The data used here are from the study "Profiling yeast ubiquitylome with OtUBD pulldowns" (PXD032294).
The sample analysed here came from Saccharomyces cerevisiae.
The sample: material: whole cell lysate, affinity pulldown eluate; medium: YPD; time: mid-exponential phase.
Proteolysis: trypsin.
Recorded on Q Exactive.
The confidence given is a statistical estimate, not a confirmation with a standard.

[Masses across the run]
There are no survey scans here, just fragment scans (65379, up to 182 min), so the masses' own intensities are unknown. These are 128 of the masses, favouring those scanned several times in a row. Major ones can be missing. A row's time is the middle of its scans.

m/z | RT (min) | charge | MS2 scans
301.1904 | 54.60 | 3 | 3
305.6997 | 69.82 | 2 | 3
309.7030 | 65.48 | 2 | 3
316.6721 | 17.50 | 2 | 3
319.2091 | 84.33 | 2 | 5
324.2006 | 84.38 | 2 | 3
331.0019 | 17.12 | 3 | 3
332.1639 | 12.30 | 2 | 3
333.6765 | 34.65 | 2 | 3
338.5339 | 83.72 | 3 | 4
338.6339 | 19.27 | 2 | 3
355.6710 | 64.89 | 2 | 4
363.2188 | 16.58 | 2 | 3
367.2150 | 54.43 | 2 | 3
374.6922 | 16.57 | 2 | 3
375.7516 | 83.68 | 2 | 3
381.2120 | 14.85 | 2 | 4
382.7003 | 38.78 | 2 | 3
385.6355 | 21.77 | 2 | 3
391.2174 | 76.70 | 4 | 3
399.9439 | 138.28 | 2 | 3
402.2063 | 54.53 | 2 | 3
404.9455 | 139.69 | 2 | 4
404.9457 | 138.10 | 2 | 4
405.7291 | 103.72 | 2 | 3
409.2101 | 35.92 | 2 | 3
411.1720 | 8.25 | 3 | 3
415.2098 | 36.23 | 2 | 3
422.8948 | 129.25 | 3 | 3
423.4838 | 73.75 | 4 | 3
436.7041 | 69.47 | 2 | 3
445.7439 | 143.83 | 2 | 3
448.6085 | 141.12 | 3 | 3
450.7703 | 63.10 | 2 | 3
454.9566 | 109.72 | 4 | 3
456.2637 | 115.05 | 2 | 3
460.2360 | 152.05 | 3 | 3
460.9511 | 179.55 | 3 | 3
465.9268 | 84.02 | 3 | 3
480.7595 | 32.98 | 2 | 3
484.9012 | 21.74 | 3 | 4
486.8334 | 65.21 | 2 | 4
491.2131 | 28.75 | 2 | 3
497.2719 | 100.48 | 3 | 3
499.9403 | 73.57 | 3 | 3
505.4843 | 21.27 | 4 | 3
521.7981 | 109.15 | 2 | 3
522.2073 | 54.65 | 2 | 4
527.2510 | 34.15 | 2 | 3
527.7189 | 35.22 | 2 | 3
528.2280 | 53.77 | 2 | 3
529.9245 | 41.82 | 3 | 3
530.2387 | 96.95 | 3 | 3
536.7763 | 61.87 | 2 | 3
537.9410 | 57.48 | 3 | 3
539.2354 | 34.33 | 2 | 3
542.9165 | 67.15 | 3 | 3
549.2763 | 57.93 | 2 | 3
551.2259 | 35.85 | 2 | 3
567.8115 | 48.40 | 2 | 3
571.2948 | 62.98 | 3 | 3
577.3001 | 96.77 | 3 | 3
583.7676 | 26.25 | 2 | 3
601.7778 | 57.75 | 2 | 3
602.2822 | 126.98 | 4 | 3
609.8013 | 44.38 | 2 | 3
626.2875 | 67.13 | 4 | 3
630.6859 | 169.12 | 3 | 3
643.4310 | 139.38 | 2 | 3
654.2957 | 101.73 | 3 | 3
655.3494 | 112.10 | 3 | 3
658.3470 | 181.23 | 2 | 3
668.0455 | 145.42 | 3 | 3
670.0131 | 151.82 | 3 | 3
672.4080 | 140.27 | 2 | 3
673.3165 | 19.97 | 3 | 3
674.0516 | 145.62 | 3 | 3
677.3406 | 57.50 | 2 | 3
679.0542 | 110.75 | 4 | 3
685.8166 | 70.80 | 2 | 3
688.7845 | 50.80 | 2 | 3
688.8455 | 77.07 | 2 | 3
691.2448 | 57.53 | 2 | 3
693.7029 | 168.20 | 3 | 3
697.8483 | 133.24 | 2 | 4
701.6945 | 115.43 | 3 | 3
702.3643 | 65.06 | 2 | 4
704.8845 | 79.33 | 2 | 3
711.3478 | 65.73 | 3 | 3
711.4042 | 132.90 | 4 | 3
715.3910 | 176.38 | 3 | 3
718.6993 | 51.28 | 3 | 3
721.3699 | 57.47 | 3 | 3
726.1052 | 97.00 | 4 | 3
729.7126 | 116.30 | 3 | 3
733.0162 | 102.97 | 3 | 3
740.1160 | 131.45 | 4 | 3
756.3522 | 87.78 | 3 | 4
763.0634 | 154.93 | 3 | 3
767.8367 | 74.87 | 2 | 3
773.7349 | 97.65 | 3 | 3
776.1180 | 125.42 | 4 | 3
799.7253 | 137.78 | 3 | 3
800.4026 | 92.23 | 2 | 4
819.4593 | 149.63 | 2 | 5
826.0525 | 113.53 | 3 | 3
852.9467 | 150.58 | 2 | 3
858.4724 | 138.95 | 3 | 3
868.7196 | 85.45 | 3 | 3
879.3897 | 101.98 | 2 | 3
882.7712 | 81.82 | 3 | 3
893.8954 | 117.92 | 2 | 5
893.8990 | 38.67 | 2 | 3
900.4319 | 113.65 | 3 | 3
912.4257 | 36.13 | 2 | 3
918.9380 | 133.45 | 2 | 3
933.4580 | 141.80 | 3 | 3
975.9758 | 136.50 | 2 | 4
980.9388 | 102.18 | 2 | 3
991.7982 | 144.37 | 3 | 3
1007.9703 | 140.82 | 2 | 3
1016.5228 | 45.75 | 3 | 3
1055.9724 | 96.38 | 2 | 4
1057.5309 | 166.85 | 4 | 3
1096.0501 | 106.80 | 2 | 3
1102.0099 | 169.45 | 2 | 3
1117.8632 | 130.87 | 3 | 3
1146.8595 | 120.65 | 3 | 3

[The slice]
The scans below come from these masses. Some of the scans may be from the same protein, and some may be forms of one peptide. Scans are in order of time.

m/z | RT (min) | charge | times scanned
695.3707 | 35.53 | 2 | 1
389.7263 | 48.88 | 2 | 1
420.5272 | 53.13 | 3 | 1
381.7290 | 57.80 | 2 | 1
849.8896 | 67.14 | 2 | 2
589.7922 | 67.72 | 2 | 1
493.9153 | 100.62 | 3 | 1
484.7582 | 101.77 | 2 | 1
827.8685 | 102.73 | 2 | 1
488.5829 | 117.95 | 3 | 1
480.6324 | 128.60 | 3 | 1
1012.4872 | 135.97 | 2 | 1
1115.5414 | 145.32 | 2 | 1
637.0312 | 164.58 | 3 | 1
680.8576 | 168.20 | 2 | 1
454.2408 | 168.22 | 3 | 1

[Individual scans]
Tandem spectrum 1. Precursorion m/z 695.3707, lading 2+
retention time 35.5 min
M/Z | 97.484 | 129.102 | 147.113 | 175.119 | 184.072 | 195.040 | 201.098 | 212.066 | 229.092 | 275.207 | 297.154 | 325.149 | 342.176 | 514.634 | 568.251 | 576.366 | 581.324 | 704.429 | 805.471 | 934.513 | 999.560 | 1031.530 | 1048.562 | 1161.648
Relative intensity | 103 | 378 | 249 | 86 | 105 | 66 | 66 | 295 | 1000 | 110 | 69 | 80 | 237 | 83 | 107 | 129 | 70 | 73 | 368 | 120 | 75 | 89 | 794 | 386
Call: NNINETQTSIKK
Confidence: firm, 99%
Also possible: none close
Source protein: E3 ubiquitin-protein ligase TOM1 (TOM1, Q03280)
Peaks accounted for: y1 = 147.113, y2 = 275.207, y5 = 576.366, y6 = 704.429, y7 = 805.471, y8 = 934.513, y9 = 1048.562, y10 = 1161.648, y10 2+ = 581.324, b2 = 229.092, b3 = 342.176, y1-H2O = 129.102, y9-NH3 = 1031.530, b2-NH3 = 212.066, b3-NH3 = 325.149, a2 = 201.098

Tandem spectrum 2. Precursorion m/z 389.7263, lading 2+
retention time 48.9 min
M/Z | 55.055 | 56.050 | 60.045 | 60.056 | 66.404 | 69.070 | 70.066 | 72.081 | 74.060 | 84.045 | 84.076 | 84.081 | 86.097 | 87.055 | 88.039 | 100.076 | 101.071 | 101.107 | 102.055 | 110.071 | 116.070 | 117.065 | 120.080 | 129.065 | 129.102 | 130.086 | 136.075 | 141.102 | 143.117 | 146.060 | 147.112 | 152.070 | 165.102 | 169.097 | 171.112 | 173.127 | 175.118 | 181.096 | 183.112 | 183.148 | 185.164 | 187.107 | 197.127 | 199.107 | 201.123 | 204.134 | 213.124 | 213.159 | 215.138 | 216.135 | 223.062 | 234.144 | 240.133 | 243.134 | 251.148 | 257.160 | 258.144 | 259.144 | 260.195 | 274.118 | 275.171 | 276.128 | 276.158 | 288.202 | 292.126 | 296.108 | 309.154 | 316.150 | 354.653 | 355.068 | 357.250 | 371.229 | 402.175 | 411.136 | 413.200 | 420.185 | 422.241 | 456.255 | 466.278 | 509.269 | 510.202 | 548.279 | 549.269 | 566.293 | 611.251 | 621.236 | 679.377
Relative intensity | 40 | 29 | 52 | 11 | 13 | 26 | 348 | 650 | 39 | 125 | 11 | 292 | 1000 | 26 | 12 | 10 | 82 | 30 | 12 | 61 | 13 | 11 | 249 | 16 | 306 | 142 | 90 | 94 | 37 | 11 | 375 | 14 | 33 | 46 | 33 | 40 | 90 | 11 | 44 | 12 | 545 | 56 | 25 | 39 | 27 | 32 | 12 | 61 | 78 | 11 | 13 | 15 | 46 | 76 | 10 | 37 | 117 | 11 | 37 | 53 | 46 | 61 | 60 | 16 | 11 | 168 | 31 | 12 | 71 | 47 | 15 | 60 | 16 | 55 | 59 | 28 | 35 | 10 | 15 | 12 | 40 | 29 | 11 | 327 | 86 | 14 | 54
Call: VIGSFQK
Confidence: firm, 99%
Also possible: none close
Source protein: E3 ubiquitin-protein ligase TOM1 (TOM1, Q03280)
Peaks accounted for: y1 = 147.112, y2 = 275.171, y3 = 422.241, y4 = 509.269, y5 = 566.293, y6 = 679.377, b2 = 213.159, y1-H2O = 129.102, y1-NH3 = 130.086, y2-H2O = 257.160, y2-NH3 = 258.144, y5-H2O = 548.279, y5-NH3 = 549.269, a2 = 185.164, int(IG-CO) = 143.117, int(IG) = 171.112, int(GSFQ) = 420.185, immonium S = 60.045, immonium V = 72.081, immonium Q-NH3 = 84.045, immonium K-NH3 = 84.081, immonium L/I = 86.097, immonium Q = 101.071, immonium K = 101.107, immonium F = 120.080

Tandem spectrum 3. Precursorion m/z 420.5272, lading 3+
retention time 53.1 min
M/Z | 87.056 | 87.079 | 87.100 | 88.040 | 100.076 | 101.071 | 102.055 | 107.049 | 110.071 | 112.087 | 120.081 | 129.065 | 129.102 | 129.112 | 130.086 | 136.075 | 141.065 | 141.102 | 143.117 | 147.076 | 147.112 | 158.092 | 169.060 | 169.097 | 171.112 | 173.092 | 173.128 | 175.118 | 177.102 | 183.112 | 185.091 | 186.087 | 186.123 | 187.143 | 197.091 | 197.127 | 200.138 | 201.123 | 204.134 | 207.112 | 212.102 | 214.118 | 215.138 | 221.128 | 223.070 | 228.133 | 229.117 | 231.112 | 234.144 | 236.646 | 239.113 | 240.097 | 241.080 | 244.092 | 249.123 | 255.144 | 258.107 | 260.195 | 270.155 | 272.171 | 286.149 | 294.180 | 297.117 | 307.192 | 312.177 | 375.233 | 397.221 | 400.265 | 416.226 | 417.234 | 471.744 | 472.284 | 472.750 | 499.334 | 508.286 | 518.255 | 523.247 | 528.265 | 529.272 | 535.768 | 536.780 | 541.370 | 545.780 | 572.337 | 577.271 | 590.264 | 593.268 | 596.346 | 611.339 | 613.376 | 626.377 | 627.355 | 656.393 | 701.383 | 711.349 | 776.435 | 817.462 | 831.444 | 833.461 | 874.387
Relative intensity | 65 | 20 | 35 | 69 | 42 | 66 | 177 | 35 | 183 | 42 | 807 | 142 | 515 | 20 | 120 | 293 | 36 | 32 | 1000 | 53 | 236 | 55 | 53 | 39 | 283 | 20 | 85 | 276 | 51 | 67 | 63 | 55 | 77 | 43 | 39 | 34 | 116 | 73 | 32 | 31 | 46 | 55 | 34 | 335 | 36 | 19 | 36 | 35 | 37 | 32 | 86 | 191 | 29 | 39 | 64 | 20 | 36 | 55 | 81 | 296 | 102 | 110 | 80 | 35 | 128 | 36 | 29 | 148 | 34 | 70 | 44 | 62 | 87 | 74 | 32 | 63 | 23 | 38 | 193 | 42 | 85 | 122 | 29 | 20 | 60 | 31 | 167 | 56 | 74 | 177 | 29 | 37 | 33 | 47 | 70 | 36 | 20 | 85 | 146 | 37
Call: FTHYTSNDFK
Confidence: firm, 98%
Also possible: none close
Source protein: E3 ubiquitin-protein ligase TOM1 (TOM1, Q03280)
Peaks accounted for: y1 = 147.112, y2 = 294.180, y4 = 523.247, y7 = 874.387, b2 = 249.123, y1-H2O = 129.102, y1-NH3 = 130.086, y5-NH3 = 593.268, b2-H2O = 231.112, a2 = 221.128, immonium N = 87.056, immonium D = 88.040, immonium H = 110.071, immonium F = 120.081, immonium Y = 136.075

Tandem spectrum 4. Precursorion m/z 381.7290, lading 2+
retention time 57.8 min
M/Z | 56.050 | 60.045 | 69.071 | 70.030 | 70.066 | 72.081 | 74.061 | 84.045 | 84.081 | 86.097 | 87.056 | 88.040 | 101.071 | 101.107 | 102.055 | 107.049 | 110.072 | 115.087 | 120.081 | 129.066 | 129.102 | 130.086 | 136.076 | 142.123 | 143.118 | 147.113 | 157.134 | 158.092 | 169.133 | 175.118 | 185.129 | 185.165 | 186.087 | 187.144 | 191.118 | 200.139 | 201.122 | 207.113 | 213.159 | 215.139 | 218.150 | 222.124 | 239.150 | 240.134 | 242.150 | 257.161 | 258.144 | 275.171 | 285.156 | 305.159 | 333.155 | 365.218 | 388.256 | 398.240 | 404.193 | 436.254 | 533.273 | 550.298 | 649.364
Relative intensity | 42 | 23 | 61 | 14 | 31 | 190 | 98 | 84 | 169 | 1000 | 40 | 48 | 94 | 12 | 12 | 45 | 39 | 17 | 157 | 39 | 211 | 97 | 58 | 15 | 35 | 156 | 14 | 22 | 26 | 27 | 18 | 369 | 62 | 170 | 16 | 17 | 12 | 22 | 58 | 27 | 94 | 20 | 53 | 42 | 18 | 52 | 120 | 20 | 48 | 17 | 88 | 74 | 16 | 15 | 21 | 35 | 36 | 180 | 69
Call: LVNAFAK
Confidence: firm, 99%
Also possible: none close
Source protein: E3 ubiquitin-protein ligase TOM1 (TOM1, Q03280)
Peaks accounted for: y1 = 147.113, y2 = 218.150, y3 = 365.218, y4 = 436.254, y5 = 550.298, y6 = 649.364, b2 = 213.159, b4 = 398.240, y1-H2O = 129.102, y1-NH3 = 130.086, y2-H2O = 200.139, y2-NH3 = 201.122, y5-NH3 = 533.273, a2 = 185.165, int(NA-CO) = 158.092, int(NA) = 186.087, int(VNA) = 285.156, int(NAF) = 333.155, int(NAFA) = 404.193, immonium V = 72.081, immonium K-NH3 = 84.081, immonium L/I = 86.097, immonium N = 87.056, immonium K = 101.107, immonium F = 120.081

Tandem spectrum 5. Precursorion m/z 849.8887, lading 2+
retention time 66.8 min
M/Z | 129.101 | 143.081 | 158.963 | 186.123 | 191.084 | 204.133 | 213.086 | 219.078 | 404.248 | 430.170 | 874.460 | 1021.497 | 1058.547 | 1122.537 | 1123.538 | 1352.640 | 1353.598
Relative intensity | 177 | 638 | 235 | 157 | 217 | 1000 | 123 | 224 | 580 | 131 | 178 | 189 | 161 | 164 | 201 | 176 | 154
Call: SMQTETM(+15.99)ENVQSIGK
Confidence: firm, 99%
Also possible: none close
Source protein: E3 ubiquitin-protein ligase TOM1 (TOM1, Q03280)
Peaks accounted for: y2 = 204.133, y4 = 404.248, y8 = 874.460, y9 = 1021.497, y10 = 1122.537, y12 = 1352.640, b2 = 219.078, y1-H2O = 129.101, y2-H2O = 186.123, y10-CH4SO = 1058.547, b4-H2O = 430.170, a2 = 191.084, y10 iso1 = 1123.538

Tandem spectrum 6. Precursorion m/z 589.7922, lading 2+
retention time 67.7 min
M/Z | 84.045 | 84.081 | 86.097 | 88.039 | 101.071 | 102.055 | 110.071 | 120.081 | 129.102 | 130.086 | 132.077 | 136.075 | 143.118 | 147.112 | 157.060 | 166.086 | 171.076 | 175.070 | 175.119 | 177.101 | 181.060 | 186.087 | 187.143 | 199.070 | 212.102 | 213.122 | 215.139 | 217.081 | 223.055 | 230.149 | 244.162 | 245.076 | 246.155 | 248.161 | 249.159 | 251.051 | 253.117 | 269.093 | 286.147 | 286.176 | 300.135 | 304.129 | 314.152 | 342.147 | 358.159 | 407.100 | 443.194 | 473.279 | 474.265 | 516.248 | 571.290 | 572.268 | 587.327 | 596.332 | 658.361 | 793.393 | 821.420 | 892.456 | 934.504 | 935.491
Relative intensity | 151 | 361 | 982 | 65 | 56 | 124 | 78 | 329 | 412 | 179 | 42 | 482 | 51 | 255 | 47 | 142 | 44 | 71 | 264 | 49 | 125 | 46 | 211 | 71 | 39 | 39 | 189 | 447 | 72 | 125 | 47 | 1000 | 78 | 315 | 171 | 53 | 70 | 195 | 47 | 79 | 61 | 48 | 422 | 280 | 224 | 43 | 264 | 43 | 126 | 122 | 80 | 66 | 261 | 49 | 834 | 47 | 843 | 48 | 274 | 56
Call: DELYANNIAR
Confidence: firm, 99%
Also possible: none close
Source protein: E3 ubiquitin-protein ligase TOM1 (TOM1, Q03280)
Peaks accounted for: y1 = 175.119, y2 = 246.155, y4 = 473.279, y5 = 587.327, y6 = 658.361, y7 = 821.420, y8 = 934.504, b2 = 245.076, b3 = 358.159, a1 = 88.039, a2 = 217.081, int(AN) = 186.087, immonium E-H2O = 84.045, immonium L/I = 86.097, immonium E = 102.055, immonium Y = 136.075

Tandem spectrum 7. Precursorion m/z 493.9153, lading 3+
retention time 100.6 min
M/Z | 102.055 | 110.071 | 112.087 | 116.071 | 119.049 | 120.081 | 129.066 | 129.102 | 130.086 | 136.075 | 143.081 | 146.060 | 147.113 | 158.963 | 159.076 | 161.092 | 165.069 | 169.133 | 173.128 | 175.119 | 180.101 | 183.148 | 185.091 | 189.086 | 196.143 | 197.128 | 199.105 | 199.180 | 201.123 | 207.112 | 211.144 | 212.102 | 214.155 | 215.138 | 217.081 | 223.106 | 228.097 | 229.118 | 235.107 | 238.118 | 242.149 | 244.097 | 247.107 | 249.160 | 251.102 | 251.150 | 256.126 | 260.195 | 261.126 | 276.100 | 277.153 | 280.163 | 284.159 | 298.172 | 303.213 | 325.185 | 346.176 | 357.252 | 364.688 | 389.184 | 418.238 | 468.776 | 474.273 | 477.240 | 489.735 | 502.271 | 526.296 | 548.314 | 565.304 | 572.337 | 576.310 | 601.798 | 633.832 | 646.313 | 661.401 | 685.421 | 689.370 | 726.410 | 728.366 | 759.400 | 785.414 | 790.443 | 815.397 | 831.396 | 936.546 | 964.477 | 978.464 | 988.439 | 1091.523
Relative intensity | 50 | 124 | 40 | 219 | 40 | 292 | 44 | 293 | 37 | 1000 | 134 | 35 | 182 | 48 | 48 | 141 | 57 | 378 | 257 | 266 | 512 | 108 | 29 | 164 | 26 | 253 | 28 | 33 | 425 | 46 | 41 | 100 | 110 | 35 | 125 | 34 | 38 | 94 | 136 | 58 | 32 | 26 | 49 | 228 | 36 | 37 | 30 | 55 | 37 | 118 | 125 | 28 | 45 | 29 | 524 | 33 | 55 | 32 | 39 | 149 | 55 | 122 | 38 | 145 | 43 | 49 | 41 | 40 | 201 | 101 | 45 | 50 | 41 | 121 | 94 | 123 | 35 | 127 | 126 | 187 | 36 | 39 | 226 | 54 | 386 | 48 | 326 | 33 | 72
Call: IM(+15.99)QIYSYFDKR
Confidence: firm, 99%
Also possible: none close
Source protein: E3 ubiquitin-protein ligase TOM1 (TOM1, Q03280)
Peaks accounted for: y1 = 175.119, y2 = 303.213, y3 = 418.238, y4 = 565.304, y5 = 728.366, y5 2+ = 364.688, y6 = 815.397, y7 = 978.464, y7 2+ = 489.735, b2 = 261.126, b3 = 389.184, b4 = 502.271, y9-NH3 2+ = 601.798, b2-CH4SO = 197.128, b3-CH4SO = 325.185, a4 = 474.273, immonium R-NH3 = 112.087, immonium F = 120.081, immonium Y = 136.075

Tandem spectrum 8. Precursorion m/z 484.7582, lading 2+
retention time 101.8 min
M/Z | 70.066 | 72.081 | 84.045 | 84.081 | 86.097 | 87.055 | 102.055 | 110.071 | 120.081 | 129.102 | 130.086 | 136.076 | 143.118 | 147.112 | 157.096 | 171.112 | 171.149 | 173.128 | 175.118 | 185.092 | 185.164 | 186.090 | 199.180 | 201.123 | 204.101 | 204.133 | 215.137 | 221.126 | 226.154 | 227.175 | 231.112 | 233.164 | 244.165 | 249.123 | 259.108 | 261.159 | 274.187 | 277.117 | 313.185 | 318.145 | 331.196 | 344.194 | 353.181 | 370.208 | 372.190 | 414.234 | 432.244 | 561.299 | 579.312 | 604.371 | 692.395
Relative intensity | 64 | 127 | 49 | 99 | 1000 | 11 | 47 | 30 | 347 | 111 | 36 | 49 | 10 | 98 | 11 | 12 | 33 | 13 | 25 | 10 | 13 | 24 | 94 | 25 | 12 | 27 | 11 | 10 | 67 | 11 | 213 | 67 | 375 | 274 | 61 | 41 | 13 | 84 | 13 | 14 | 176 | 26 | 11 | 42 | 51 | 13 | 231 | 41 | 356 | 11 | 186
Call: EFLFTSPK
Confidence: firm, 99%
Also possible: none close
Source protein: E3 ubiquitin-protein ligase TOM1 (TOM1, Q03280)
Peaks accounted for: y1 = 147.112, y2 = 244.165, y3 = 331.196, y4 = 432.244, y5 = 579.312, y6 = 692.395, b2 = 277.117, y1-H2O = 129.102, y1-NH3 = 130.086, y2-H2O = 226.154, y3-H2O = 313.185, y4-H2O = 414.234, y5-H2O = 561.299, b2-H2O = 259.108, b3-H2O = 372.190, a1 = 102.055, a2 = 249.123, int(SP-CO) = 157.096, int(SP) = 185.092, int(FL-CO) = 233.164, int(FL) = 261.159, immonium P = 70.066, immonium E-H2O = 84.045, immonium K-NH3 = 84.081, immonium L/I = 86.097, immonium F = 120.081

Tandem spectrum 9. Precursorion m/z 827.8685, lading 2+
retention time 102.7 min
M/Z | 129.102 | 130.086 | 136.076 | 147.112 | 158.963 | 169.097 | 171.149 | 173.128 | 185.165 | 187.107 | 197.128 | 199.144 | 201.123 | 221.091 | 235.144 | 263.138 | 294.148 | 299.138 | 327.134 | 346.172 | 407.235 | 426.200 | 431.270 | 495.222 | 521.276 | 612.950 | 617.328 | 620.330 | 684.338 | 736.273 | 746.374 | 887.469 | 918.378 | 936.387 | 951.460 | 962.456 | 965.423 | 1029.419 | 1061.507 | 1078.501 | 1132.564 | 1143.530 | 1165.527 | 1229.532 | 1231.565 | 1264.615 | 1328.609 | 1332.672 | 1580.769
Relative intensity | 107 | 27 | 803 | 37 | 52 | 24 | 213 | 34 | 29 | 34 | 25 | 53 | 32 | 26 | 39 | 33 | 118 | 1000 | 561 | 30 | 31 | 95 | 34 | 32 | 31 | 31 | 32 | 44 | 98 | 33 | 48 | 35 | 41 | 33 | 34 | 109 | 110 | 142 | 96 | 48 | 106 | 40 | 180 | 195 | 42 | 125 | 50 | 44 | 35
Call: YYVSIDDDYNIM(+15.99)K
Confidence: firm, 99%
Also possible: none close
Source protein: E3 ubiquitin-protein ligase TOM1 (TOM1, Q03280)
Peaks accounted for: y1 = 147.112, y2 = 294.148, y3 = 407.235, y4 = 521.276, y5 = 684.338, y8 = 1029.419, y10 = 1229.532, y11 = 1328.609, b2 = 327.134, b3 = 426.200, y1-H2O = 129.102, y1-NH3 = 130.086, y8-CH4SO = 965.423, y9-CH4SO = 1078.501, b4-H2O = 495.222, a2 = 299.138, int(VS-H2O) = 169.097, int(SI-CO) = 173.128, int(VS) = 187.107, int(SI) = 201.123, int(YV-CO) = 235.144, int(YV) = 263.138, immonium Y = 136.076
Probably co-isolated: VVYGGGAAEVTM(+15.99)SLAVSEEADKQR, charge 3, m/z 828.41; its peaks: b2 = 199.144, y3 = 431.270, y6 = 746.374, y8 = 962.456, y10 = 1132.564, y12 = 1332.672

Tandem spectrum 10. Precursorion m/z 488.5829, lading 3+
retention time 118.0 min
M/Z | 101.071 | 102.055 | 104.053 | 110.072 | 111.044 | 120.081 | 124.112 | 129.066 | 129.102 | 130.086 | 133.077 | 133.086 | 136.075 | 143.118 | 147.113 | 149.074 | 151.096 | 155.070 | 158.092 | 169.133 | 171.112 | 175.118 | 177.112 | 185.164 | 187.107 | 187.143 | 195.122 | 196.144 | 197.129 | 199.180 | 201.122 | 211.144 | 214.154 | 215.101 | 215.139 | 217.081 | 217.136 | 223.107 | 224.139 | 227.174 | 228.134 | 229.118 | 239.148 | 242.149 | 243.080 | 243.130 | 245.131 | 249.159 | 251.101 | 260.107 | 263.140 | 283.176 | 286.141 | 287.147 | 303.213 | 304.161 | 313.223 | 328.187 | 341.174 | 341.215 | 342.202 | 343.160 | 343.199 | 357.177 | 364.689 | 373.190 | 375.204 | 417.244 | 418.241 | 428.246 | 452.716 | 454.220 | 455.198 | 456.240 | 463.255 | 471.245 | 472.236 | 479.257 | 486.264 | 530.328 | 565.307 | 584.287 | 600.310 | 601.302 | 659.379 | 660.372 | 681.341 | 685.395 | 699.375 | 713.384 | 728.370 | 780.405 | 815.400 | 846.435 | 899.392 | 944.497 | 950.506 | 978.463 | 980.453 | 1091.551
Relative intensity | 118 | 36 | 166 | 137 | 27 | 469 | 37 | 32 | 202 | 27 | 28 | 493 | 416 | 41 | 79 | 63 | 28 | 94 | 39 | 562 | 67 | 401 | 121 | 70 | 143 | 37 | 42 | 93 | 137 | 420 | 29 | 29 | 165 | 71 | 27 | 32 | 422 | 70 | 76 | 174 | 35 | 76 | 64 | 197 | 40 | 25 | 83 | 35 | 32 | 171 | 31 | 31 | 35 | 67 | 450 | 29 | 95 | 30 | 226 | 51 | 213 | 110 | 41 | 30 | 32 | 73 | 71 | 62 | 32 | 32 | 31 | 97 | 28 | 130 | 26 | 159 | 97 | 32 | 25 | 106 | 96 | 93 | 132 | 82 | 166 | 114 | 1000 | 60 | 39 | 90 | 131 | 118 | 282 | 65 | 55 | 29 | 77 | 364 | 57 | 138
Against scan 7, the neutral mass is about 16.00 Da lighter. The peaks in common include that scan's y1, y2, y3, y4, y5, y5 2+, y6 and y7. Shifted by that mass: that scan's b2 to 245.131, b3 to 373.190.
Call: IMQIYSYFDKR
Confidence: firm, 99%
Also possible: none close
Source protein: E3 ubiquitin-protein ligase TOM1 (TOM1, Q03280)
Peaks accounted for: y1 = 175.118, y2 = 303.213, y3 = 418.241, y4 = 565.307, y5 = 728.370, y5 2+ = 364.689, y6 = 815.400, y7 = 978.463, y8 = 1091.551, b2 = 245.131, b3 = 373.190, y1-NH3 = 158.092, y9-H2O 2+ = 601.302, a2 = 217.136, immonium Q = 101.071, immonium M = 104.053, immonium F = 120.081, immonium Y = 136.075

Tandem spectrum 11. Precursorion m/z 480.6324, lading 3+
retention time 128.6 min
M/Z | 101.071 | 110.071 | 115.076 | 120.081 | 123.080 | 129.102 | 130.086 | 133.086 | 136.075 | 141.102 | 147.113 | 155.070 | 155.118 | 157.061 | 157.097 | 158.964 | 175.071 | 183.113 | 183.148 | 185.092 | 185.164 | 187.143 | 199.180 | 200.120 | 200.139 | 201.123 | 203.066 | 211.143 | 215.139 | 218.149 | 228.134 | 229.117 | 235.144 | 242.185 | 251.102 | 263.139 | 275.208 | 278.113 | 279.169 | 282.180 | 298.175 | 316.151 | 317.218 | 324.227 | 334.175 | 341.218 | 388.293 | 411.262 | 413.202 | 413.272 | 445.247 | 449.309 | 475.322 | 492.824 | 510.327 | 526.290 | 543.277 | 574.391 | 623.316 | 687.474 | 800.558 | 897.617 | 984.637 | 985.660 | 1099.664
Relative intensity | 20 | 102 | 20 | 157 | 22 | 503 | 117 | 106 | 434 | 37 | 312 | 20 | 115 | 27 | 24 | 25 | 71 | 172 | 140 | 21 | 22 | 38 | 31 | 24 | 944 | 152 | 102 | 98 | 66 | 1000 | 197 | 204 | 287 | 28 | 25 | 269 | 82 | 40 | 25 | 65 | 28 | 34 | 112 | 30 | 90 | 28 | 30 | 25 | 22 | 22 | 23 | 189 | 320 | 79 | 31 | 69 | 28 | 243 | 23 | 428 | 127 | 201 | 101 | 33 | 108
Call: NLIDSPILVSLKK
Confidence: firm, 99%
Also possible: none close
Source protein: E3 ubiquitin-protein ligase TOM1 (TOM1, Q03280)
Peaks accounted for: y1 = 147.113, y2 = 275.208, y3 = 388.293, y4 = 475.322, y5 = 574.391, y6 = 687.474, y7 = 800.558, y8 = 897.617, y8 2+ = 449.309, y9 = 984.637, y9 2+ = 492.824, y10 = 1099.664, b2 = 228.134, b3 = 341.218, b5 = 543.277, y1-H2O = 129.102, y1-NH3 = 130.086, a2 = 200.139, int(SP-CO) = 157.097, int(DS-CO) = 175.071, int(SL-H2O) = 183.113, int(PI-CO) = 183.148, int(SP) = 185.092, int(SL) = 201.123, int(DS) = 203.066, int(PI) = 211.143, int(ID) = 229.117, int(LK) = 242.185, int(SPI) = 298.175, int(IDS) = 316.151, int(PIL) = 324.227, int(SPIL) = 411.262, int(IDSP) = 413.202, int(ILVS) = 413.272, int(PILVS) = 510.327

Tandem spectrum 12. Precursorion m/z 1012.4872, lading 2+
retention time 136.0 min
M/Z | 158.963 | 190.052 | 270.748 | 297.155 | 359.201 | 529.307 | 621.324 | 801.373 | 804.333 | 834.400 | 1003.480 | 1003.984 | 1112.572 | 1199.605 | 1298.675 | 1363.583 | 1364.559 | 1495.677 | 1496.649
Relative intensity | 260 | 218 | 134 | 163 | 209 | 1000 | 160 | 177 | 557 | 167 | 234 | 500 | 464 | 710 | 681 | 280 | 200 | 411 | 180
Call: ELDELRDTFFNDGLPSR
Confidence: tentative, 60%
Also possible: none close
Source protein: E3 ubiquitin-protein ligase TOM1 (TOM1, Q03280), if the peptide is right
Peaks accounted for: y3 = 359.201, y5 = 529.307, b12 = 1495.677, precursor-H2O 2+ = 1003.480, precursor-NH3 2+ = 1003.984

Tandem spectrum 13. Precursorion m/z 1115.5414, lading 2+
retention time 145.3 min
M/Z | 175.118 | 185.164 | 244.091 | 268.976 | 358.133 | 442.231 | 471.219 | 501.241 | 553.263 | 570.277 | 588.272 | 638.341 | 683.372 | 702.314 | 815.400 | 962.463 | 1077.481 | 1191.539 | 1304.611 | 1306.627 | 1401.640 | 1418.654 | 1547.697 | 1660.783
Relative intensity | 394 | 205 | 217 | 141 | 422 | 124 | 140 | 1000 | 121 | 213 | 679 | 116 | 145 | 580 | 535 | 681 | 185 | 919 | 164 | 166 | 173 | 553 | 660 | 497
Call: VLNDQLENLNDFLNSPNDR
Confidence: firm, 99%
Also possible: none close
Source protein: E3 ubiquitin-protein ligase TOM1 (TOM1, Q03280)
Peaks accounted for: y1 = 175.118, y4 = 501.241, y5 = 588.272, y6 = 702.314, y7 = 815.400, y8 = 962.463, y9 = 1077.481, y10 = 1191.539, y11 = 1304.611, y12 = 1418.654, y13 = 1547.697, y14 = 1660.783, b4 = 442.231, b5 = 570.277, b6 = 683.372, y12-NH3 = 1401.640, b5-NH3 = 553.263, a2 = 185.164, int(DQ) = 244.091, int(NDQ) = 358.133, int(LNDQ) = 471.219

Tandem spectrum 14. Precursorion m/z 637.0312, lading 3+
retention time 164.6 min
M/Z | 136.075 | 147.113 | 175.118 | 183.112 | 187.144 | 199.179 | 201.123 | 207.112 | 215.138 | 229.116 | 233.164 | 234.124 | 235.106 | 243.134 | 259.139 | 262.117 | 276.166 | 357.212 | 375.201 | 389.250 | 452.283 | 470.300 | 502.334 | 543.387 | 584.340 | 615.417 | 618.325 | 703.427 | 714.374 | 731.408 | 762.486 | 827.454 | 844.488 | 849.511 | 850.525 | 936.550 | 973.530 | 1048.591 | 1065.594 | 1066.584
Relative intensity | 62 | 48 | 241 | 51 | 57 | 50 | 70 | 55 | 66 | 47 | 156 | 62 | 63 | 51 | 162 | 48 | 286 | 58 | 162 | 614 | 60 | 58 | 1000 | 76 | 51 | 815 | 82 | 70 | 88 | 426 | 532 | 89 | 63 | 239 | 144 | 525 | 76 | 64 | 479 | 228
Call: LDKINFLESSFLLLTR
Confidence: firm, 99%
Also possible: none close
Source protein: E3 ubiquitin-protein ligase TOM1 (TOM1, Q03280)
Peaks accounted for: y1 = 175.118, y2 = 276.166, y3 = 389.250, y4 = 502.334, y5 = 615.417, y6 = 762.486, y7 = 849.511, y8 = 936.550, y9 = 1065.594, b2 = 229.116, b3 = 357.212, b4 = 470.300, b5 = 584.340, b6 = 731.408, b7 = 844.488, b8 = 973.530, y2-NH3 = 259.139, b4-H2O = 452.283, b6-NH3 = 714.374, a2 = 201.123, int(LT-CO) = 187.144, int(SF-CO) = 207.112, int(LT) = 215.138, int(NF-CO) = 234.124, int(SF) = 235.106, int(LE) = 243.134, int(NF) = 262.117, int(INF) = 375.201

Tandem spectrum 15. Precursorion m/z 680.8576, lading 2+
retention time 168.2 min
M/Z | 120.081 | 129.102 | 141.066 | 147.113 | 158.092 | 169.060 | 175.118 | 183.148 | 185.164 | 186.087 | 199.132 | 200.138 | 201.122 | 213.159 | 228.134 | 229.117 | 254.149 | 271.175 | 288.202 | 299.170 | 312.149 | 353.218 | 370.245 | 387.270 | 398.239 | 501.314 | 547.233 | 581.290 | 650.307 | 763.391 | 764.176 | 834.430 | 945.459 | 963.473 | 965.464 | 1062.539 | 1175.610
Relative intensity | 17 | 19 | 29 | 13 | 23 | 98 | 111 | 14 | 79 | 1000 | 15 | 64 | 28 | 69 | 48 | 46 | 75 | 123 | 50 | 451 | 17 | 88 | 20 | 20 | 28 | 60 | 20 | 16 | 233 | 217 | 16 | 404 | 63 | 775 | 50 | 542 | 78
Call: ANIVEALC(+45.99)NVIR
Confidence: firm, 99%
Also possible: none close
Source protein: E3 ubiquitin-protein ligase TOM1 (TOM1, Q03280)
Peaks accounted for: y1 = 175.118, y2 = 288.202, y3 = 387.270, y4 = 501.314, y5 = 650.307, y6 = 763.391, y7 = 834.430, y8 = 963.473, y9 = 1062.539, b2 = 186.087, b3 = 299.170, b4 = 398.239, y3-NH3 = 370.245, y8-H2O = 945.459, b2-NH3 = 169.060, b6-NH3 = 581.290, a2 = 158.092, a3 = 271.175, int(IV-CO) = 185.164, int(NI-CO) = 200.138, int(VE-CO) = 201.122, int(IV) = 213.159, int(NI) = 228.134, int(VE) = 229.117

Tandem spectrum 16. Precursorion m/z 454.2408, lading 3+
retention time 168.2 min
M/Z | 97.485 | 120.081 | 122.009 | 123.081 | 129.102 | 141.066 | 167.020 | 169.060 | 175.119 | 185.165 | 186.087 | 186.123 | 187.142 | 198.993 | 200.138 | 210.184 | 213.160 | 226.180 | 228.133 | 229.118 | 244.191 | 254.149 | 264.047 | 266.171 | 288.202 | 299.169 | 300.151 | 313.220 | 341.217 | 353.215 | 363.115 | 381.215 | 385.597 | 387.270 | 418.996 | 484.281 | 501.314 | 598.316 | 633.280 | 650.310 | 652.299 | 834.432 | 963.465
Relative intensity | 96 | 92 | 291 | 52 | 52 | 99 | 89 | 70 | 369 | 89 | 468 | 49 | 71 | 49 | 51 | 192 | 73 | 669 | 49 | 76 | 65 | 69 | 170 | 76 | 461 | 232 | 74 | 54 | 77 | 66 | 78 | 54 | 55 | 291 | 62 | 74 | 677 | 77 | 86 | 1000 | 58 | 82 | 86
The same neutral mass as scan 15, in a different charge state and at about the same time. Recurring here: that scan's b3, y1, y2, y3, y4, y5, y7 and y8.
Call: ANIVEALC(+45.99)NVIR
Confidence: firm, 99%
Also possible: none close
Source protein: E3 ubiquitin-protein ligase TOM1 (TOM1, Q03280)
Peaks accounted for: y1 = 175.119, y2 = 288.202, y3 = 387.270, y4 = 501.314, y5 = 650.310, y7 = 834.432, y8 = 963.465, b2 = 186.087, b3 = 299.169, b6 = 598.316, y4-NH3 = 484.281, y5-NH3 = 633.280, b2-NH3 = 169.060, b4-NH3 = 381.215, int(IV-CO) = 185.165, int(NI-CO) = 200.138, int(IV) = 213.160, int(NI) = 228.133, int(VE) = 229.118, int(C(+45.99)N) = 264.047, int(C(+45.99)NV) = 363.115

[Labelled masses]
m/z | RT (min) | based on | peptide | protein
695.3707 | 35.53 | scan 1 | NNINETQTSIKK | TOM1
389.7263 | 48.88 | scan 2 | VIGSFQK | TOM1
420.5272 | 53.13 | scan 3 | FTHYTSNDFK | TOM1
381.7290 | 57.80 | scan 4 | LVNAFAK | TOM1
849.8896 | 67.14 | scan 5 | SMQTETM(+15.99)ENVQSIGK | TOM1
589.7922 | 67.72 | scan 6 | DELYANNIAR | TOM1
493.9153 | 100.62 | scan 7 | IM(+15.99)QIYSYFDKR | TOM1
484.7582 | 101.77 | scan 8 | EFLFTSPK | TOM1
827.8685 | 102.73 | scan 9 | YYVSIDDDYNIM(+15.99)K | TOM1
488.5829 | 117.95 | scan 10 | IMQIYSYFDKR | TOM1
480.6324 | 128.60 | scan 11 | NLIDSPILVSLKK | TOM1
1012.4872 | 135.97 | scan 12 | ELDELRDTFFNDGLPSR (uncertain) | TOM1, if the peptide is right
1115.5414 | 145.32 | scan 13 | VLNDQLENLNDFLNSPNDR | TOM1
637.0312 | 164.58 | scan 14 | LDKINFLESSFLLLTR | TOM1
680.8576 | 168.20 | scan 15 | ANIVEALC(+45.99)NVIR | TOM1
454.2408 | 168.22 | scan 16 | ANIVEALC(+45.99)NVIR | TOM1

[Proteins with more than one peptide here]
- Scans 1, 2, 3, 4, 5, 6, 7, 8, 9, 10, 11, 13, 14, 15 and 16: 13 peptides of E3 ubiquitin-protein ligase TOM1 (TOM1, Q03280). These scans cover residues 211-220, 227-238, 533-545, 670-681, 692-699, 806-824, 868-878, 1107-1134, 1302-1308, 1466-1475 and 1485-1507 of its 3268 residues. Scan 12 may belong here too.